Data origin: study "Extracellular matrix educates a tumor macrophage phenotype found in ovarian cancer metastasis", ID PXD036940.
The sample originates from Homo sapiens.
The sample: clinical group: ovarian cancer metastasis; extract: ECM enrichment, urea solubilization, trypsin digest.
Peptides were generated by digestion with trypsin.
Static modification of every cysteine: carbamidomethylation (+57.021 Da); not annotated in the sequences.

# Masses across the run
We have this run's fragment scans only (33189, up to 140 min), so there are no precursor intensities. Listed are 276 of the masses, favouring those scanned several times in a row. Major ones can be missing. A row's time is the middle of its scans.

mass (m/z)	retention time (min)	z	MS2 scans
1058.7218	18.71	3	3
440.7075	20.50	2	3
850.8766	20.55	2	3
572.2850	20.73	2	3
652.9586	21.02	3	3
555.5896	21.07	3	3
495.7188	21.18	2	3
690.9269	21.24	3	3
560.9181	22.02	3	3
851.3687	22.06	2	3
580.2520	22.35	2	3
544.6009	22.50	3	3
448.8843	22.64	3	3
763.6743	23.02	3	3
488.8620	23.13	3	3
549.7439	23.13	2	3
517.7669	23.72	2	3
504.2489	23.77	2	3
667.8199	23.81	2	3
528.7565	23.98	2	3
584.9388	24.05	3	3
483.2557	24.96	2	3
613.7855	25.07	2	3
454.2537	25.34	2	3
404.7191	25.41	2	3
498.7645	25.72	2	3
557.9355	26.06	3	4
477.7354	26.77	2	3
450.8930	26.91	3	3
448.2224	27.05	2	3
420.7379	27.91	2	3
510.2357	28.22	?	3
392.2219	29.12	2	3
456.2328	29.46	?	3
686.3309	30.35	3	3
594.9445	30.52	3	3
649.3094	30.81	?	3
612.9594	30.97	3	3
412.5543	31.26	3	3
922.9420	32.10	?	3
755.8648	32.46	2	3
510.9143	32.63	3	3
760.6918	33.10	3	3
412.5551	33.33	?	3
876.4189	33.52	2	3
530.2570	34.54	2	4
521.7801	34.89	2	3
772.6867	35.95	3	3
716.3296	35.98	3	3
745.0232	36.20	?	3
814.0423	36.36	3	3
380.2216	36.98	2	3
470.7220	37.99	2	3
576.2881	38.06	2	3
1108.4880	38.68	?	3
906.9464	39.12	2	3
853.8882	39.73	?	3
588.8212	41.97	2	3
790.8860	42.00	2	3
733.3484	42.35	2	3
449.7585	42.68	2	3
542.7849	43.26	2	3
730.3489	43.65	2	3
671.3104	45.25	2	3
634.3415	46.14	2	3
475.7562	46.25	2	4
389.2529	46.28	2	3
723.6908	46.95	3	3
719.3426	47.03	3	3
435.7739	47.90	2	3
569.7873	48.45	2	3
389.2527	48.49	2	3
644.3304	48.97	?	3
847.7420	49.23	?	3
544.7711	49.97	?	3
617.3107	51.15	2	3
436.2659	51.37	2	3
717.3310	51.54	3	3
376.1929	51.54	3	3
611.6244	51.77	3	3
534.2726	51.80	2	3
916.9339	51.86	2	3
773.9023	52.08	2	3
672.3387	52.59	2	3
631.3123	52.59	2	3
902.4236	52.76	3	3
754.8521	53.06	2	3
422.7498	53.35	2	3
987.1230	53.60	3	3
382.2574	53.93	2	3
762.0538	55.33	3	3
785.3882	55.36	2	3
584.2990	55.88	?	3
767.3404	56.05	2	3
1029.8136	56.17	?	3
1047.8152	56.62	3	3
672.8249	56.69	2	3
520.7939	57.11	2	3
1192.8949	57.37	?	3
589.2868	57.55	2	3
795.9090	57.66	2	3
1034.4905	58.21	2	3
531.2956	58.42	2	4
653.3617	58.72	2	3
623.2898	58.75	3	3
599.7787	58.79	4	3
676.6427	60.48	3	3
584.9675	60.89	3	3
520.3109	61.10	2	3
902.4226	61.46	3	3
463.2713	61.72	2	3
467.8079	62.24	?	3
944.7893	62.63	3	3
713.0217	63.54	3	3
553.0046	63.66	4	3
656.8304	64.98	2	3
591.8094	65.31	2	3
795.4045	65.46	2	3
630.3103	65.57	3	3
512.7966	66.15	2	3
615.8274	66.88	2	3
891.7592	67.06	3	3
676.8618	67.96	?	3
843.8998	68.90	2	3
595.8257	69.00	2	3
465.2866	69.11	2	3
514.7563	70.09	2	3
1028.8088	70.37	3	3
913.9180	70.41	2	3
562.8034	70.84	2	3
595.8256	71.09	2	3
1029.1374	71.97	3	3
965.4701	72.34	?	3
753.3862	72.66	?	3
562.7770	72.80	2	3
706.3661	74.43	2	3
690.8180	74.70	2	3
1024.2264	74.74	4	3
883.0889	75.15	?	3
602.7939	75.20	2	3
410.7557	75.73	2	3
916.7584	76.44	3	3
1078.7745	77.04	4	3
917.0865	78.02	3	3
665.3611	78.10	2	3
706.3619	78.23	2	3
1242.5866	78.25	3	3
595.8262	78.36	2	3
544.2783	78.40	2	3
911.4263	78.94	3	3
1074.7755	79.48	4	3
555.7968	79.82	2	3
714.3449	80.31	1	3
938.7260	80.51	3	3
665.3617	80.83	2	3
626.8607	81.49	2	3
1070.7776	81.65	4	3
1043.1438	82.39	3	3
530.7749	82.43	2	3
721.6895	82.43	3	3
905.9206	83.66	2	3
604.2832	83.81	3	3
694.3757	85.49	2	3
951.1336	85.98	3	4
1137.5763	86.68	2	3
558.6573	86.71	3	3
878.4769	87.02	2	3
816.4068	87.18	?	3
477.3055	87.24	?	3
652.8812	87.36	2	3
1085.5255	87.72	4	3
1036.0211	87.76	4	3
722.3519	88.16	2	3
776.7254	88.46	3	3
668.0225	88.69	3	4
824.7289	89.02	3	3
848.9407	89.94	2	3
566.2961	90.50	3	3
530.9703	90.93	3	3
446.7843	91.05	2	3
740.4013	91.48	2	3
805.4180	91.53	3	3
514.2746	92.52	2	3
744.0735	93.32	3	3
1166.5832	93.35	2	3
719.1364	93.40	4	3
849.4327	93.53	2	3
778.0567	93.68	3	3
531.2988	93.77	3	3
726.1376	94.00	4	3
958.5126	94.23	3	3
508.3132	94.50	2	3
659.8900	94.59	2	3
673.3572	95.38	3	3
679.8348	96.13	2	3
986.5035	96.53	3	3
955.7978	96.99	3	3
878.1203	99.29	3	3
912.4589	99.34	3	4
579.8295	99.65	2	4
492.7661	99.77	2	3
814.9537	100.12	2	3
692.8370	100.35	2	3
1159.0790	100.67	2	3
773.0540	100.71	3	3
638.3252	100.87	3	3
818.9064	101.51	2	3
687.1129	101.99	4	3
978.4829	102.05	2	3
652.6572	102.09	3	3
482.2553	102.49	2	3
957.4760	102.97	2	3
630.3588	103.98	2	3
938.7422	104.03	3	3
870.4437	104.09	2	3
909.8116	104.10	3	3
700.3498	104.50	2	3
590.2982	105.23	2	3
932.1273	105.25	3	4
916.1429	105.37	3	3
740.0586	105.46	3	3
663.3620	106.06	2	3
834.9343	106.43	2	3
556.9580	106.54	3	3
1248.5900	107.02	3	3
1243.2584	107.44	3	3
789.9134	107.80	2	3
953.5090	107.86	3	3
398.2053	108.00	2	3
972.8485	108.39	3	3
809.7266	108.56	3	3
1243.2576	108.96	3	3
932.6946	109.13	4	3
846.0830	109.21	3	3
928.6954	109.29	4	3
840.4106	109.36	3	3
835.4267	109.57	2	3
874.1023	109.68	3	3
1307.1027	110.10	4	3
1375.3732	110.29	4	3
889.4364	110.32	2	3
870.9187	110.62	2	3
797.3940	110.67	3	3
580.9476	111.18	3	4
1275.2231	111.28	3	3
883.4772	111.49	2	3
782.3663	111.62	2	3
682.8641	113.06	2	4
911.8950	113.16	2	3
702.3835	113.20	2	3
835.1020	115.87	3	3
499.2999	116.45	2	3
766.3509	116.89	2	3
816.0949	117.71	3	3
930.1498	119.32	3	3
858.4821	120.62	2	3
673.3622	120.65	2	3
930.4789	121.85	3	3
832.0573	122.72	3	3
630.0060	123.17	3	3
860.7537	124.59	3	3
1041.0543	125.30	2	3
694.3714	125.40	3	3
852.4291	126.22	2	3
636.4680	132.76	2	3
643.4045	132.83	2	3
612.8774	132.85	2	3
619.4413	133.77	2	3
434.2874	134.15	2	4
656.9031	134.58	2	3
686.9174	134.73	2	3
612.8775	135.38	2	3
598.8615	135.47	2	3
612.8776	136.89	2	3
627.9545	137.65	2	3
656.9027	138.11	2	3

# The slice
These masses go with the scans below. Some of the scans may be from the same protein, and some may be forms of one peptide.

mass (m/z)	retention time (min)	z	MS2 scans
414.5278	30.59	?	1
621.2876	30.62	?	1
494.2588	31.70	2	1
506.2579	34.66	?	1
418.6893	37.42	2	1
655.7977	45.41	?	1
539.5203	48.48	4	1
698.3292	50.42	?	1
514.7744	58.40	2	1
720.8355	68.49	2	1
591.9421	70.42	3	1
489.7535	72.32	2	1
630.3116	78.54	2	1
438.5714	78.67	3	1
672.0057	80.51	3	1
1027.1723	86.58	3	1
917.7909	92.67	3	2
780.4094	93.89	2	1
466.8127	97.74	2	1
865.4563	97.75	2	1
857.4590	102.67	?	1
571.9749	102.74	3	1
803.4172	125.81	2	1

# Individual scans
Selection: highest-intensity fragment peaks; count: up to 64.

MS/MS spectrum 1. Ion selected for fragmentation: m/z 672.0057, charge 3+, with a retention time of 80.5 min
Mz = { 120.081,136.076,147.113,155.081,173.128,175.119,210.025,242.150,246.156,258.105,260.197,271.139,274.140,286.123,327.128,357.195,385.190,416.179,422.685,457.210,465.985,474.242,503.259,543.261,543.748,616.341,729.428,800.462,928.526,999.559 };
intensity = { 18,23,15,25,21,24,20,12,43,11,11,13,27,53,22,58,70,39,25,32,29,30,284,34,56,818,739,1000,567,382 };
Fragment ions: {"175.119": "y1 +R", "246.156": "y2 +A", "503.259": "y4 +QQ(deam)", "616.341": "y5 +L", "729.428": "y6 +I", "800.462": "y7 +A", "928.526": "y8 +Q", "999.559": "y9 +A", "155.081": "b2 +GP", "286.123": "b3 +M", "385.190": "b4 +V", "543.261": "b6 +SA", "357.195": "a4", "242.150": "internal LQ", "271.139": "internal AQA", "416.179": "internal SAQE"}
Leading candidate: GPMVSAQESQAQAILQQ(deam)AR (0.50); or GPMVSAQESQAQAILQ(deam)QAR (0.50)
The fragments leave the site open.
From: Collagen alpha-1(V) chain (COL5A1, P20908)

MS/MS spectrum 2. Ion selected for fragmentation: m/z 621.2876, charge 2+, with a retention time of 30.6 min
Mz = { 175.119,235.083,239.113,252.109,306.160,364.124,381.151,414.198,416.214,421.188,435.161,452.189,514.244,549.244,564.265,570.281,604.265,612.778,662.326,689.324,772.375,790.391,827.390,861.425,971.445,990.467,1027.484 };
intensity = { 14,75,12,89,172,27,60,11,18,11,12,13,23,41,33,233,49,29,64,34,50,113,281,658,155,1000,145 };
Fragment ions: {"175.119": "y1 +R", "306.160": "y2 +M", "421.188": "y3 +D", "549.244": "y4 +Q", "662.326": "y5 +I", "790.391": "y6 +Q", "861.425": "y7 +A", "990.467": "y8 +E", "564.265": "y9++ +H", "252.109": "b2 +NH", "381.151": "b3 +E", "452.189": "b4 +A", "772.375": "y6-H2O", "235.083": "b2-NH3", "364.124": "b3-NH3", "435.161": "b4-NH3", "612.778": "p-NH3++"}
Leading candidate: NHEAQIQDMR (0.99)
From: Myosin-10 (MYH10, P35580)

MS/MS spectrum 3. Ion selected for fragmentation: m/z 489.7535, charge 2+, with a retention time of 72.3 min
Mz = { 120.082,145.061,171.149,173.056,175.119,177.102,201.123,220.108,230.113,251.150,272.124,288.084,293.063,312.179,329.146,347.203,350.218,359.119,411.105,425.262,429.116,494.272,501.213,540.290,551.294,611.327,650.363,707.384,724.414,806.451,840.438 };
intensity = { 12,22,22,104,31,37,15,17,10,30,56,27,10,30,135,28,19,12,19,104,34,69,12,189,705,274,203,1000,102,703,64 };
Fragment ions: {"175.119": "y1 +R", "347.203": "y3 +AT", "494.272": "y4 +F", "551.294": "y5 +G", "650.363": "y6 +V", "707.384": "y7 +G", "806.451": "y8 +V", "173.056": "b1 +(carb)-E", "272.124": "b2 +V", "329.146": "b3 +G", "145.061": "a1", "120.082": "Imm-F"}
Leading candidate: (carb)-EVGVGFATR (0.90)
From: Fatty acid-binding protein, adipocyte (FABP4, P15090)

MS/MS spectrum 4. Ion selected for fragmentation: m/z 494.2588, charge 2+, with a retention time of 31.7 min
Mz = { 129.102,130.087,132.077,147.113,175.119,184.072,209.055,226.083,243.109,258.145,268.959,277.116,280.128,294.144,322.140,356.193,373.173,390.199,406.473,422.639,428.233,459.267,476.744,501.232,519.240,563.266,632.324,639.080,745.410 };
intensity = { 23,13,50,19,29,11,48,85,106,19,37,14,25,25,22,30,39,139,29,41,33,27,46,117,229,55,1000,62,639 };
Fragment ions: {"147.113": "y1 +K", "390.199": "y3 +NE", "519.240": "y4 +Q(deam)", "632.324": "y5 +L", "745.410": "y6 +I", "243.109": "b2 +NQ", "356.193": "b3 +I", "129.102": "y1-H2O", "130.087": "y1-NH3", "258.145": "y2-H2O", "373.173": "y3-NH3", "501.232": "y4-H2O", "428.233": "y7-H2O++", "226.083": "b2-NH3"}
Leading candidate: NQILQ(deam)NEK (0.99)
From: Myosin-10 (MYH10, P35580)

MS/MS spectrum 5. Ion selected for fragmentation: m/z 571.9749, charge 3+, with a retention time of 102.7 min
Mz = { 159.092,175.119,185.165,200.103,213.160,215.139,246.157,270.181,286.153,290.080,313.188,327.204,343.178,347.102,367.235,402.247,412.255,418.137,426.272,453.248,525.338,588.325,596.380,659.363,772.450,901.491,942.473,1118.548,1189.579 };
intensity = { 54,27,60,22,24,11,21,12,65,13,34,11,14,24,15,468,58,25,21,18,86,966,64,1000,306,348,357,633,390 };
Fragment ions: {"175.119": "y1 +R", "246.157": "y2 +A", "402.247": "y4 +GV", "588.325": "y5 +W", "659.363": "y6 +A", "772.450": "y7 +L", "901.491": "y8 +E", "1118.548": "y10 +GC", "1189.579": "y11 +A", "213.160": "b2 +VL", "270.181": "b3 +G", "412.255": "b5 +AA", "525.338": "b6 +L", "596.380": "b7 +A", "942.473": "b10 +GCE", "286.153": "y5-NH3++", "185.165": "a2", "200.103": "internal GAA", "290.080": "internal CE", "313.188": "internal LGAA", "327.204": "internal AALA", "343.178": "internal WGV", "347.102": "internal GCE", "418.137": "internal AGCE", "159.092": "Imm-W"}
Leading candidate: VLGAALAGCELAWGVAR (0.99)
From: Perilipin-1 (PLIN1, O60240)

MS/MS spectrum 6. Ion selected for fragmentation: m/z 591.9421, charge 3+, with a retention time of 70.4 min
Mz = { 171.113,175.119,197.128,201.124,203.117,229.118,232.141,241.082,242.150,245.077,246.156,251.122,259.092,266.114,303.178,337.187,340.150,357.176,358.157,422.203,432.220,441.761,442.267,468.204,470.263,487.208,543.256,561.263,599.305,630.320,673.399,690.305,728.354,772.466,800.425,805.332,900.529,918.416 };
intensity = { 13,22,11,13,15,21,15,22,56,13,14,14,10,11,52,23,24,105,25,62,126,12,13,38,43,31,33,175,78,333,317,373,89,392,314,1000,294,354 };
Fragment ions: {"175.119": "y1 +R", "246.156": "y2 +A", "303.178": "y3 +G", "432.220": "y4 +E", "561.263": "y5 +E", "690.305": "y6 +E", "805.332": "y7 +D", "918.416": "y8 +L", "242.150": "b2 +IQ", "357.176": "b3 +D", "470.263": "b4 +L", "599.305": "b5 +E", "543.256": "y5-H2O", "340.150": "b3-NH3", "442.267": "a4", "201.124": "internal DL-CO", "229.118": "internal DL", "241.082": "internal EE-H2O", "245.077": "internal DE", "259.092": "internal EE"}
Leading candidate: IQDLEEQLDEEEGAR (0.99)
From: Myosin-10 (MYH10, P35580)

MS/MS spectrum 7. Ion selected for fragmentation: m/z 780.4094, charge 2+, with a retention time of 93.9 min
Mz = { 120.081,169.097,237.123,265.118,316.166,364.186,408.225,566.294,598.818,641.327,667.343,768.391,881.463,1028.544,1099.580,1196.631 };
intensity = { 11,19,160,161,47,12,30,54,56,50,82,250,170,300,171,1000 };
Fragment ions: {"408.225": "y3 +FNK", "566.294": "y5 +SA", "667.343": "y6 +T", "768.391": "y7 +T", "1028.544": "y9 +FI", "1099.580": "y10 +A", "1196.631": "y11 +P", "598.818": "y11++", "265.118": "b2 +TY", "364.186": "b3 +V", "237.123": "a2", "169.097": "internal PA", "316.166": "internal PAF", "120.081": "Imm-F"}
Leading candidate: TYVPAFITTSAFNK (0.99)
From: Somatomedin-B and thrombospondin type-1 domain-containing protein (SBSPON, Q8IVN8)

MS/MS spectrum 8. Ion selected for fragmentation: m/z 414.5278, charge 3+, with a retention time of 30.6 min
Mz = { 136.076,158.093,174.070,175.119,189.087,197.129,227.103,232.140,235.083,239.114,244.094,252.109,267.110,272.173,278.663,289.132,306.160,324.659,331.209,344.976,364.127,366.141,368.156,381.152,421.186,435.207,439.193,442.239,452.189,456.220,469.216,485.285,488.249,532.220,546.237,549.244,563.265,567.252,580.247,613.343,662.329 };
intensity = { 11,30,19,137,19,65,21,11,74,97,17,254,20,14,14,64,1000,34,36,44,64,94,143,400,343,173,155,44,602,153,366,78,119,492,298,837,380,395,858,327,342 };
The same neutral mass as scan 2, in a different charge state and at about the same time. The peaks in common include scan 2's b2, b3, b4, y1, y2, y3, y4 and y5.
Fragment ions: {"175.119": "y1 +R", "306.160": "y2 +M", "421.186": "y3 +D", "549.244": "y4 +Q", "662.329": "y5 +I", "252.109": "b2 +NH", "381.152": "b3 +E", "452.189": "b4 +A", "580.247": "b5 +Q", "158.093": "y1-NH3", "289.132": "y2-NH3", "532.220": "y4-NH3", "235.083": "b2-NH3", "364.127": "b3-NH3", "239.114": "internal HE-CO", "244.094": "internal QD", "267.110": "internal HE"}
Leading candidate: NHEAQIQDMR (0.99)
From: Myosin-10 (MYH10, P35580)

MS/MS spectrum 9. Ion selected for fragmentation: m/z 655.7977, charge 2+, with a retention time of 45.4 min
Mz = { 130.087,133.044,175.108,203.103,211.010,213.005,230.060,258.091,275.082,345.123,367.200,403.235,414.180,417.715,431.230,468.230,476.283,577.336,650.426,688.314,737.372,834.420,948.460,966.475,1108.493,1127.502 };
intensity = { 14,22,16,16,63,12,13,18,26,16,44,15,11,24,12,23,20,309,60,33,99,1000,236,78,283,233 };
Fragment ions: {"367.200": "y3 +GYK", "577.336": "y5 +PL", "737.372": "y6 +C", "834.420": "y7 +P", "417.715": "y7++", "948.460": "y8 +N", "1108.493": "y9 +C", "203.103": "b2 +TT", "130.087": "y1-NH3", "345.123": "b3-H2O", "175.108": "a2", "258.091": "internal PC", "275.082": "internal CN", "431.230": "internal PLGY", "468.230": "internal PCPL", "688.314": "internal PCPLGY", "133.044": "Imm-C(cam)"}
Leading candidate: TTCNPCPLGYK (0.99)
From: von Willebrand factor (VWF, P04275)

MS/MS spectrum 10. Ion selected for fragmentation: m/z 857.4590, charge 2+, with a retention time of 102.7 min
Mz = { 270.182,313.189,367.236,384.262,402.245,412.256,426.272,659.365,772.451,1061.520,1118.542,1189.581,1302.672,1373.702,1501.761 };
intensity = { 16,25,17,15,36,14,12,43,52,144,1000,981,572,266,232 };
Same neutral mass as scan 5, in a different charge state and at about the same time. Shared peaks include scan 5's b3, b5, y4, y6, y7, y10 and y11.
Fragment ions: {"402.245": "y4", "659.365": "y6 +AW", "772.451": "y7 +L", "1061.520": "y9 +CE", "1118.542": "y10 +G", "1189.581": "y11 +A", "1302.672": "y12 +L", "1373.702": "y13 +A", "1501.761": "y15 +GA", "270.182": "b3 +VLG", "412.256": "b5 +AA", "384.262": "a5", "313.189": "internal LGAA"}
Leading candidate: VLGAALAGCELAWGVAR (0.99)
From: Perilipin-1 (PLIN1, O60240)

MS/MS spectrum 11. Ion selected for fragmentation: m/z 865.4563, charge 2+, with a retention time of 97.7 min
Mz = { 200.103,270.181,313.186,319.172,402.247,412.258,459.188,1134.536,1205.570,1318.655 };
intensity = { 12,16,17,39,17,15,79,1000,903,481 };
Fragment ions: {"402.247": "y4", "1134.536": "y10", "1205.570": "y11 +A", "1318.655": "y12 +L", "270.181": "b3 +VLG", "412.258": "b5 +AA", "200.103": "internal GAA", "313.186": "internal LGAA"}
Leading candidate: VLGAALAGCELAW(ox)GVAR (0.35); or other (0.65)
From: Perilipin-1 (PLIN1, O60240), if the peptide is right

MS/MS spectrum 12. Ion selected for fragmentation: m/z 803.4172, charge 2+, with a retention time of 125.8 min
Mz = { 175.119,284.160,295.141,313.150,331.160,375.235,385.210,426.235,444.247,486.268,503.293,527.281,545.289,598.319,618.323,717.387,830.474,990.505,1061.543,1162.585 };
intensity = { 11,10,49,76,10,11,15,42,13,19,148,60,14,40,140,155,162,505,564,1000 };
Fragment ions: {"175.119": "y1 +R", "375.235": "y3 +SL", "503.293": "y4 +Q", "618.323": "y5 +D", "717.387": "y6 +V", "830.474": "y7 +L", "990.505": "y8 +C", "1061.543": "y9 +A", "1162.585": "y10 +T", "331.160": "b3 +(carb)-VTS", "444.247": "b4 +L", "545.289": "b5 +T", "486.268": "y4-NH3", "313.150": "b3-H2O", "426.235": "b4-H2O", "527.281": "b5-H2O", "598.319": "b6-H2O"}
Leading candidate: (carb)-VTSLTACLVDQSLR (0.85); or other (0.15)
From: Thy-1 membrane glycoprotein (THY1, P04216)

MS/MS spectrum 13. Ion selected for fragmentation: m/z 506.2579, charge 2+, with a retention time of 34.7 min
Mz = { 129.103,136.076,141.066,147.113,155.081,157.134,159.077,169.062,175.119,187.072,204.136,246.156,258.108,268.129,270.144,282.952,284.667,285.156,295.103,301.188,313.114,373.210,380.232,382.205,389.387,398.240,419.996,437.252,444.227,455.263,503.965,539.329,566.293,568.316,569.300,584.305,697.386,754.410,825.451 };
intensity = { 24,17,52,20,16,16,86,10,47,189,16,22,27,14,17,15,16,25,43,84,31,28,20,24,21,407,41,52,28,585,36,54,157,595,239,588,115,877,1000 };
Fragment ions: {"147.113": "y1 +K", "204.136": "y2 +G", "301.188": "y3 +P", "398.240": "y4 +P", "455.263": "y5 +G", "584.305": "y6 +E", "697.386": "y7 +L", "754.410": "y8 +G", "825.451": "y9 +A", "187.072": "b2 +GE", "258.108": "b3 +A", "129.103": "y1-H2O", "380.232": "y4-H2O", "566.293": "y6-H2O", "169.062": "b2-H2O", "159.077": "a2", "155.081": "internal GP"}
Leading candidate: GEAGLEGPPGK (0.99)
From: Collagen alpha-1(V) chain (COL5A1, P20908)

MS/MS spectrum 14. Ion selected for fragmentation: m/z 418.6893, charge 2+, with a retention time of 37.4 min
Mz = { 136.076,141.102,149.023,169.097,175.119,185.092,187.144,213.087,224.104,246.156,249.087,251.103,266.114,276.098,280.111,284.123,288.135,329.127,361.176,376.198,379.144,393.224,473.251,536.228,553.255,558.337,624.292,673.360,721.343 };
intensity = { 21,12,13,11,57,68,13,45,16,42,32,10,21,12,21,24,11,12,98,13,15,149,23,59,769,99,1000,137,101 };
Fragment ions: {"175.119": "y1 +R", "246.156": "y2 +A", "393.224": "y3 +F", "553.255": "y4 +C", "624.292": "y5 +A", "721.343": "y6 +P", "361.176": "y6++", "213.087": "b2 +DP", "284.123": "b3 +A", "376.198": "y3-NH3", "536.228": "y4-NH3", "266.114": "b3-H2O", "185.092": "a2", "141.102": "internal PA-CO", "169.097": "internal PA", "329.127": "internal PAC", "379.144": "internal ACF"}
Leading candidate: DPACFAR (0.99)
From: Somatomedin-B and thrombospondin type-1 domain-containing protein (SBSPON, Q8IVN8)

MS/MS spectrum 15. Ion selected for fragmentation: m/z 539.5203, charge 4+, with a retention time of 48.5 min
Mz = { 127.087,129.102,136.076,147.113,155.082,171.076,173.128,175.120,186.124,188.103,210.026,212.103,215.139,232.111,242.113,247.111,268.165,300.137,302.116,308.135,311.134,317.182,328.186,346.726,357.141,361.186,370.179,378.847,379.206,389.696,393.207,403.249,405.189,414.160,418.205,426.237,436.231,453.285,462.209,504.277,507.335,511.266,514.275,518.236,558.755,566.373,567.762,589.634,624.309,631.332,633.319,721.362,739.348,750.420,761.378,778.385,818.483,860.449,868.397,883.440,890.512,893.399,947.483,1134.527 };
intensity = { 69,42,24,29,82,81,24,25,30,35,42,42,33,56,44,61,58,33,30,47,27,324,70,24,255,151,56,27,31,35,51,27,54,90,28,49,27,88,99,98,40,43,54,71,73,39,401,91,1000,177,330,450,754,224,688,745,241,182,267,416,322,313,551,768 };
Fragment ions: {"147.113": "y1 +K", "317.182": "y3 +P(ox)G", "511.266": "y5 +GH", "624.309": "y6 +P(ox)", "721.362": "y7 +P", "361.186": "y7++", "778.385": "y8 +G", "389.696": "y8++", "1134.527": "y12", "567.762": "y12++", "378.847": "y12+++", "155.082": "b2 +GP", "268.165": "b3 +L", "453.285": "b5 +GK", "890.512": "b10", "129.102": "y1-H2O", "186.124": "y2-H2O", "436.231": "y4-H2O", "558.755": "y12-H2O++", "127.087": "a2", "171.076": "internal P(ox)G", "242.113": "internal P(ox)GA", "302.116": "internal GMP(ox)", "308.135": "internal P(ox)GH", "357.141": "internal P(ox)GAD", "405.189": "internal PP(ox)GH", "414.160": "internal P(ox)GADG", "518.236": "internal PP(ox)GHP(ox)"}
Leading candidate: GPLGKP(ox)GLPGMP(ox)GADGPP(ox)GHP(ox)GK (0.35); or GPLGKPGLP(ox)GMP(ox)GADGPP(ox)GHP(ox)GK (0.35); or other (0.30)
The fragments leave the site open.
From: Collagen alpha-1(V) chain (COL5A1, P20908), if the peptide is right

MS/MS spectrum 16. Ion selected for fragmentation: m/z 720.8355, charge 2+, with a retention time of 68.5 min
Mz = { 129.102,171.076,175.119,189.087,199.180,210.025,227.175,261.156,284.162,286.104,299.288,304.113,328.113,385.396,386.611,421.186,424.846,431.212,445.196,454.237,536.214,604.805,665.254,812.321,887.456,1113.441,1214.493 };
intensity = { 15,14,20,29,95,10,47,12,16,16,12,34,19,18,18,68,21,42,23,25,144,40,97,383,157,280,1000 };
Fragment ions: {"261.156": "y2 +NK", "421.186": "y3 +C", "536.214": "y4 +D", "665.254": "y5 +Q(deam)", "812.321": "y6 +F", "1113.441": "y9 +SDV", "1214.493": "y10 +T", "227.175": "b2 +IL", "129.102": "y1-H2O", "887.456": "b8-H2O", "199.180": "a2", "171.076": "internal TS-H2O", "189.087": "internal TS", "286.104": "internal TSD-H2O", "304.113": "internal TSD"}
Leading candidate: ILTSDVFQ(deam)DCNK (0.99)
From: von Willebrand factor (VWF, P04275)

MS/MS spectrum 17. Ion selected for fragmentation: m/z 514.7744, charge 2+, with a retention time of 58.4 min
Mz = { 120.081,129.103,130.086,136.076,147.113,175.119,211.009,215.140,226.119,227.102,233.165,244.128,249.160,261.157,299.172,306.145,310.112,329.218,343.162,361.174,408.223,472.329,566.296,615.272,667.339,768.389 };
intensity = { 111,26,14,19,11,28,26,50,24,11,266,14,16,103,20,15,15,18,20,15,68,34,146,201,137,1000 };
Compared with scan 7, the neutral mass is about 531.27 Da lighter. The peaks in common include scan 7's y3, y5 and y6.
Fragment ions: {"147.113": "y1 +K", "408.223": "y3 +FN", "566.296": "y5 +SA", "667.339": "y6 +T", "261.157": "b2 +FI", "768.389": "b7", "129.103": "y1-H2O", "130.086": "y1-NH3", "244.128": "y2-NH3", "233.165": "a2", "215.140": "internal IT", "306.145": "internal SAF", "361.174": "internal TTSA", "120.081": "Imm-F"}
Leading candidate: FITTSAFNK (0.99)
From: Somatomedin-B and thrombospondin type-1 domain-containing protein (SBSPON, Q8IVN8)

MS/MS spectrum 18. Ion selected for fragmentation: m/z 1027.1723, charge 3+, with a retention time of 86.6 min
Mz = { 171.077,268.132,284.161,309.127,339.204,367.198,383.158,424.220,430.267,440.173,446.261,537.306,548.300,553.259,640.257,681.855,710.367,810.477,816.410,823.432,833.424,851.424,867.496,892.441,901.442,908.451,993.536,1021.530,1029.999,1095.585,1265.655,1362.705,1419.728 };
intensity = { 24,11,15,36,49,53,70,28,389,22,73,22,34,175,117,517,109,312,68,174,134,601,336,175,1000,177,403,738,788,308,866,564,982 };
Fragment ions: {"430.267": "y4", "810.477": "y8", "867.496": "y9 +G", "1095.585": "y11 +PM", "548.300": "y11++", "1265.655": "y13 +P(ox)G", "1362.705": "y14 +P", "681.855": "y14++", "1419.728": "y15 +G", "710.367": "y15++", "816.410": "y17++ +PD", "901.442": "y19++ +P(ox)G", "1029.999": "y22++ +P(ox)GS", "284.161": "b3 +GIP(ox)", "537.306": "b6 +GPV", "851.424": "b9 +GEQ", "908.451": "b10 +G", "1021.530": "b11 +L", "892.441": "y19-H2O++", "833.424": "b9-H2O", "823.432": "a9", "993.536": "a11", "171.077": "internal P(ox)G", "268.132": "internal P(ox)GP", "367.198": "internal P(ox)GPV", "383.158": "internal P(ox)GPD", "424.220": "internal P(ox)GPVG", "553.259": "internal P(ox)GPVGE"}
Leading candidate: GIP(ox)GPVGEQGLP(ox)GSP(ox)GPDGPP(ox)GPMGPP(ox)GLP(ox)GLK (0.35); or other (0.65)
From: Collagen alpha-1(V) chain (COL5A1, P20908), if the peptide is right

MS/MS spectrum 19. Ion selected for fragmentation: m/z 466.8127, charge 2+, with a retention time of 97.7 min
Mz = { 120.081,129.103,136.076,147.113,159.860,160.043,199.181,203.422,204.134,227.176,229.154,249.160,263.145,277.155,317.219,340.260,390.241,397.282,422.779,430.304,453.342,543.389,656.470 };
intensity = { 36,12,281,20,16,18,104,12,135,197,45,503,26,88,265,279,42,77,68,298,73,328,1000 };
Fragment ions: {"147.113": "y1 +K", "204.134": "y2 +G", "317.219": "y3 +L", "430.304": "y4 +L", "543.389": "y5 +L", "656.470": "y6 +I", "277.155": "b2 +YI", "390.241": "b3 +I", "129.103": "y1-H2O", "249.160": "a2", "199.181": "internal II-CO", "227.176": "internal II", "340.260": "internal IIL", "397.282": "internal LLLG", "453.342": "internal IILL", "136.076": "Imm-Y"}
Leading candidate: YIILLLGK (0.99)
From: von Willebrand factor (VWF, P04275)

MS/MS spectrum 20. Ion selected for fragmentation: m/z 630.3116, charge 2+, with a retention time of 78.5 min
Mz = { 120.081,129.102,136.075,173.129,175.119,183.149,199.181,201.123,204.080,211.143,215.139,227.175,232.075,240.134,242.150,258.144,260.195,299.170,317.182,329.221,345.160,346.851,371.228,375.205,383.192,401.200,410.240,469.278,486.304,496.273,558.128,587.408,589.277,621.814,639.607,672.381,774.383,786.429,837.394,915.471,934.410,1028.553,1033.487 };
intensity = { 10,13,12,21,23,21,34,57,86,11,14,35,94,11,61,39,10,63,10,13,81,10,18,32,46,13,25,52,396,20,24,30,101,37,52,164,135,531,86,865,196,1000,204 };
Fragment ions: {"175.119": "y1 +R", "486.304": "y4 +PLT", "672.381": "y5 +W", "786.429": "y6 +N", "915.471": "y7 +E", "1028.553": "y8 +L", "232.075": "b2 +CA", "345.160": "b3 +L", "469.278": "y4-NH3", "204.080": "a2", "183.149": "internal PL-CO", "211.143": "internal PL", "215.139": "internal LT"}
Leading candidate: CALENWPLTR (0.99)
From: Somatomedin-B and thrombospondin type-1 domain-containing protein (SBSPON, Q8IVN8)

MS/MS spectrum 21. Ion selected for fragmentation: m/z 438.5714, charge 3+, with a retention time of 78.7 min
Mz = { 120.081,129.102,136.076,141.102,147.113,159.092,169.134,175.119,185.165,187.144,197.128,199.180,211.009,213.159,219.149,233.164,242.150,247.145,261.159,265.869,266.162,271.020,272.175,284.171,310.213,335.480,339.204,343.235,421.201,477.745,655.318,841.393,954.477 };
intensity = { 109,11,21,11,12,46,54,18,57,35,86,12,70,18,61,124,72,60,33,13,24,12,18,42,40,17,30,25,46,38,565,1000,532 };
Fragment ions: {"147.113": "y1 +K", "284.171": "y2 +H", "655.318": "y5 +DQQ", "841.393": "y6 +W", "421.201": "y6++", "954.477": "y7 +L", "477.745": "y7++", "261.159": "b2 +LF", "129.102": "y1-H2O", "266.162": "y2-H2O", "233.164": "a2", "185.165": "internal VL-CO", "213.159": "internal VL", "219.149": "internal FV-CO", "247.145": "internal FV", "120.081": "Imm-F", "159.092": "Imm-W"}
Leading candidate: LFVLWDQQHK (0.99)
From: Plasma protease C1 inhibitor (SERPING1, P05155)

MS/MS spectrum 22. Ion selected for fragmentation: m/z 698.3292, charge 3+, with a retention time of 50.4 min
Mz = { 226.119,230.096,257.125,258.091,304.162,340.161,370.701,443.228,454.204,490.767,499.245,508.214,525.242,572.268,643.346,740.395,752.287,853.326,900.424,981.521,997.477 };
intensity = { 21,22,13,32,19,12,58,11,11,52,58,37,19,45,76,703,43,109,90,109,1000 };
Fragment ions: {"304.162": "y2 +ER", "643.346": "y5 +PLE", "740.395": "y6 +P", "370.701": "y6++", "900.424": "y7 +C", "997.477": "y8 +P", "499.245": "y8++", "443.228": "b4", "572.268": "b5 +E", "226.119": "internal PQ", "230.096": "internal PC-CO", "257.125": "internal QQ", "258.091": "internal PC", "340.161": "internal PQN", "454.204": "internal PQNGG", "525.242": "internal PQNGGA"}
Leading candidate: SVQQEPQNGGAPCPPLEER (0.90)
From: Somatomedin-B and thrombospondin type-1 domain-containing protein (SBSPON, Q8IVN8)

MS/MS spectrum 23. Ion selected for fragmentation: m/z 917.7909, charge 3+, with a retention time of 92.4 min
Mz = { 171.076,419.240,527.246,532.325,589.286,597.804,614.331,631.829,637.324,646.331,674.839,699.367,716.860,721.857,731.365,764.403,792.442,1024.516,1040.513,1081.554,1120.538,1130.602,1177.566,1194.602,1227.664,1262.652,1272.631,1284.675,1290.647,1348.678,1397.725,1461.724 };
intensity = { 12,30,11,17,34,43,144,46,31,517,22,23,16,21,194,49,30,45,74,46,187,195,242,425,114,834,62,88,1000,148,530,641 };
Fragment ions: {"419.240": "y3 +PFR", "532.325": "y4 +L", "792.442": "y6 +LM(ox)", "1081.554": "y9 +GTM", "1194.602": "y10 +P(ox)", "597.804": "y10++", "646.331": "y11++ +P", "1348.678": "y12 +G", "674.839": "y12++", "1461.724": "y13 +P(ox)", "731.365": "y13++", "764.403": "b8", "1120.538": "b12", "1177.566": "b13 +G", "589.286": "b13++", "1290.647": "b14 +L", "1130.602": "y10-CH4SO", "1227.664": "y11-CH4SO", "614.331": "y11-CH4SO++", "1284.675": "y12-CH4SO", "1397.725": "y13-CH4SO", "699.367": "y13-CH4SO++", "1272.631": "b14-H2O", "721.857": "b16-H2O++", "1262.652": "a14", "171.076": "internal P(ox)G", "527.246": "internal P(ox)GADGL"}
Leading candidate: GPP(ox)GRP(ox)GLP(ox)GADGLP(ox)GPP(ox)GTMLM(ox)LPFR (0.35); or GP(ox)PGRP(ox)GLP(ox)GADGLP(ox)GPP(ox)GTMLM(ox)LPFR (0.20); or GP(ox)P(ox)GRPGLP(ox)GADGLP(ox)GPP(ox)GTMLM(ox)LPFR (0.20); or other (0.25)
The fragments leave the site open.
From: Collagen alpha-1(V) chain (COL5A1, P20908) (or a close relative), if the peptide is right

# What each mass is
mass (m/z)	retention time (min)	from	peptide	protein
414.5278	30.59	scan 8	NHEAQIQDMR	MYH10
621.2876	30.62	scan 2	NHEAQIQDMR	MYH10
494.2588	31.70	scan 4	NQILQ(deam)NEK	MYH10
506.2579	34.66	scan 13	GEAGLEGPPGK	COL5A1
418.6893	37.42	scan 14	DPACFAR	SBSPON
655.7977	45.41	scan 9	TTCNPCPLGYK	VWF
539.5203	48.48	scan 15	GPLGKP(ox)GLPGMP(ox)GADGPP(ox)GHP(ox)GK (only a guess)	COL5A1, if the peptide is right
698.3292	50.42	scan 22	SVQQEPQNGGAPCPPLEER	SBSPON
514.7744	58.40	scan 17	FITTSAFNK	SBSPON
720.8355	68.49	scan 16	ILTSDVFQ(deam)DCNK	VWF
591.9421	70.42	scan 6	IQDLEEQLDEEEGAR	MYH10
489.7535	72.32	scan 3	(carb)-EVGVGFATR	FABP4
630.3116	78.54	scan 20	CALENWPLTR	SBSPON
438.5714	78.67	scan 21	LFVLWDQQHK	SERPING1
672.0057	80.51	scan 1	GPMVSAQESQAQAILQQ(deam)AR (site uncertain)	COL5A1
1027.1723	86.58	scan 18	GIP(ox)GPVGEQGLP(ox)GSP(ox)GPDGPP(ox)GPMGPP(ox)GLP(ox)GLK (only a guess)	COL5A1, if the peptide is right
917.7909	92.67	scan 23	GPP(ox)GRP(ox)GLP(ox)GADGLP(ox)GPP(ox)GTMLM(ox)LPFR (only a guess)	COL5A1 (or a close relative), if the peptide is right
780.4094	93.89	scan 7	TYVPAFITTSAFNK	SBSPON
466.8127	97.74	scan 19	YIILLLGK	VWF
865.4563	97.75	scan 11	VLGAALAGCELAW(ox)GVAR (only a guess)	PLIN1, if the peptide is right
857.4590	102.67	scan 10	VLGAALAGCELAWGVAR	PLIN1
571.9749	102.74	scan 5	VLGAALAGCELAWGVAR	PLIN1
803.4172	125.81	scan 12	(carb)-VTSLTACLVDQSLR	THY1

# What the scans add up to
- Scans 1 and 13: 2 peptides of Collagen alpha-1(V) chain (COL5A1, P20908). These scans cover residues 536-554 and 1411-1421 of its 1838 residues. Scans 15, 18 and 23 may belong here too.
- Scans 2, 4, 6 and 8: 3 peptides of Myosin-10 (MYH10, P35580). These scans cover residues 938-945, 952-966 and 1189-1198 of its 1976 residues.
- Scans 7, 14, 17, 20 and 22: 5 peptides of Somatomedin-B and thrombospondin type-1 domain-containing protein (SBSPON, Q8IVN8). These scans cover residues 33-39, 100-118, 135-148 and 181-190 of its 264 residues.
- Scans 9, 16 and 19: 3 peptides of von Willebrand factor (VWF, P04275). These scans cover residues 961-968, 1062-1073 and 2622-2632 of its 2813 residues.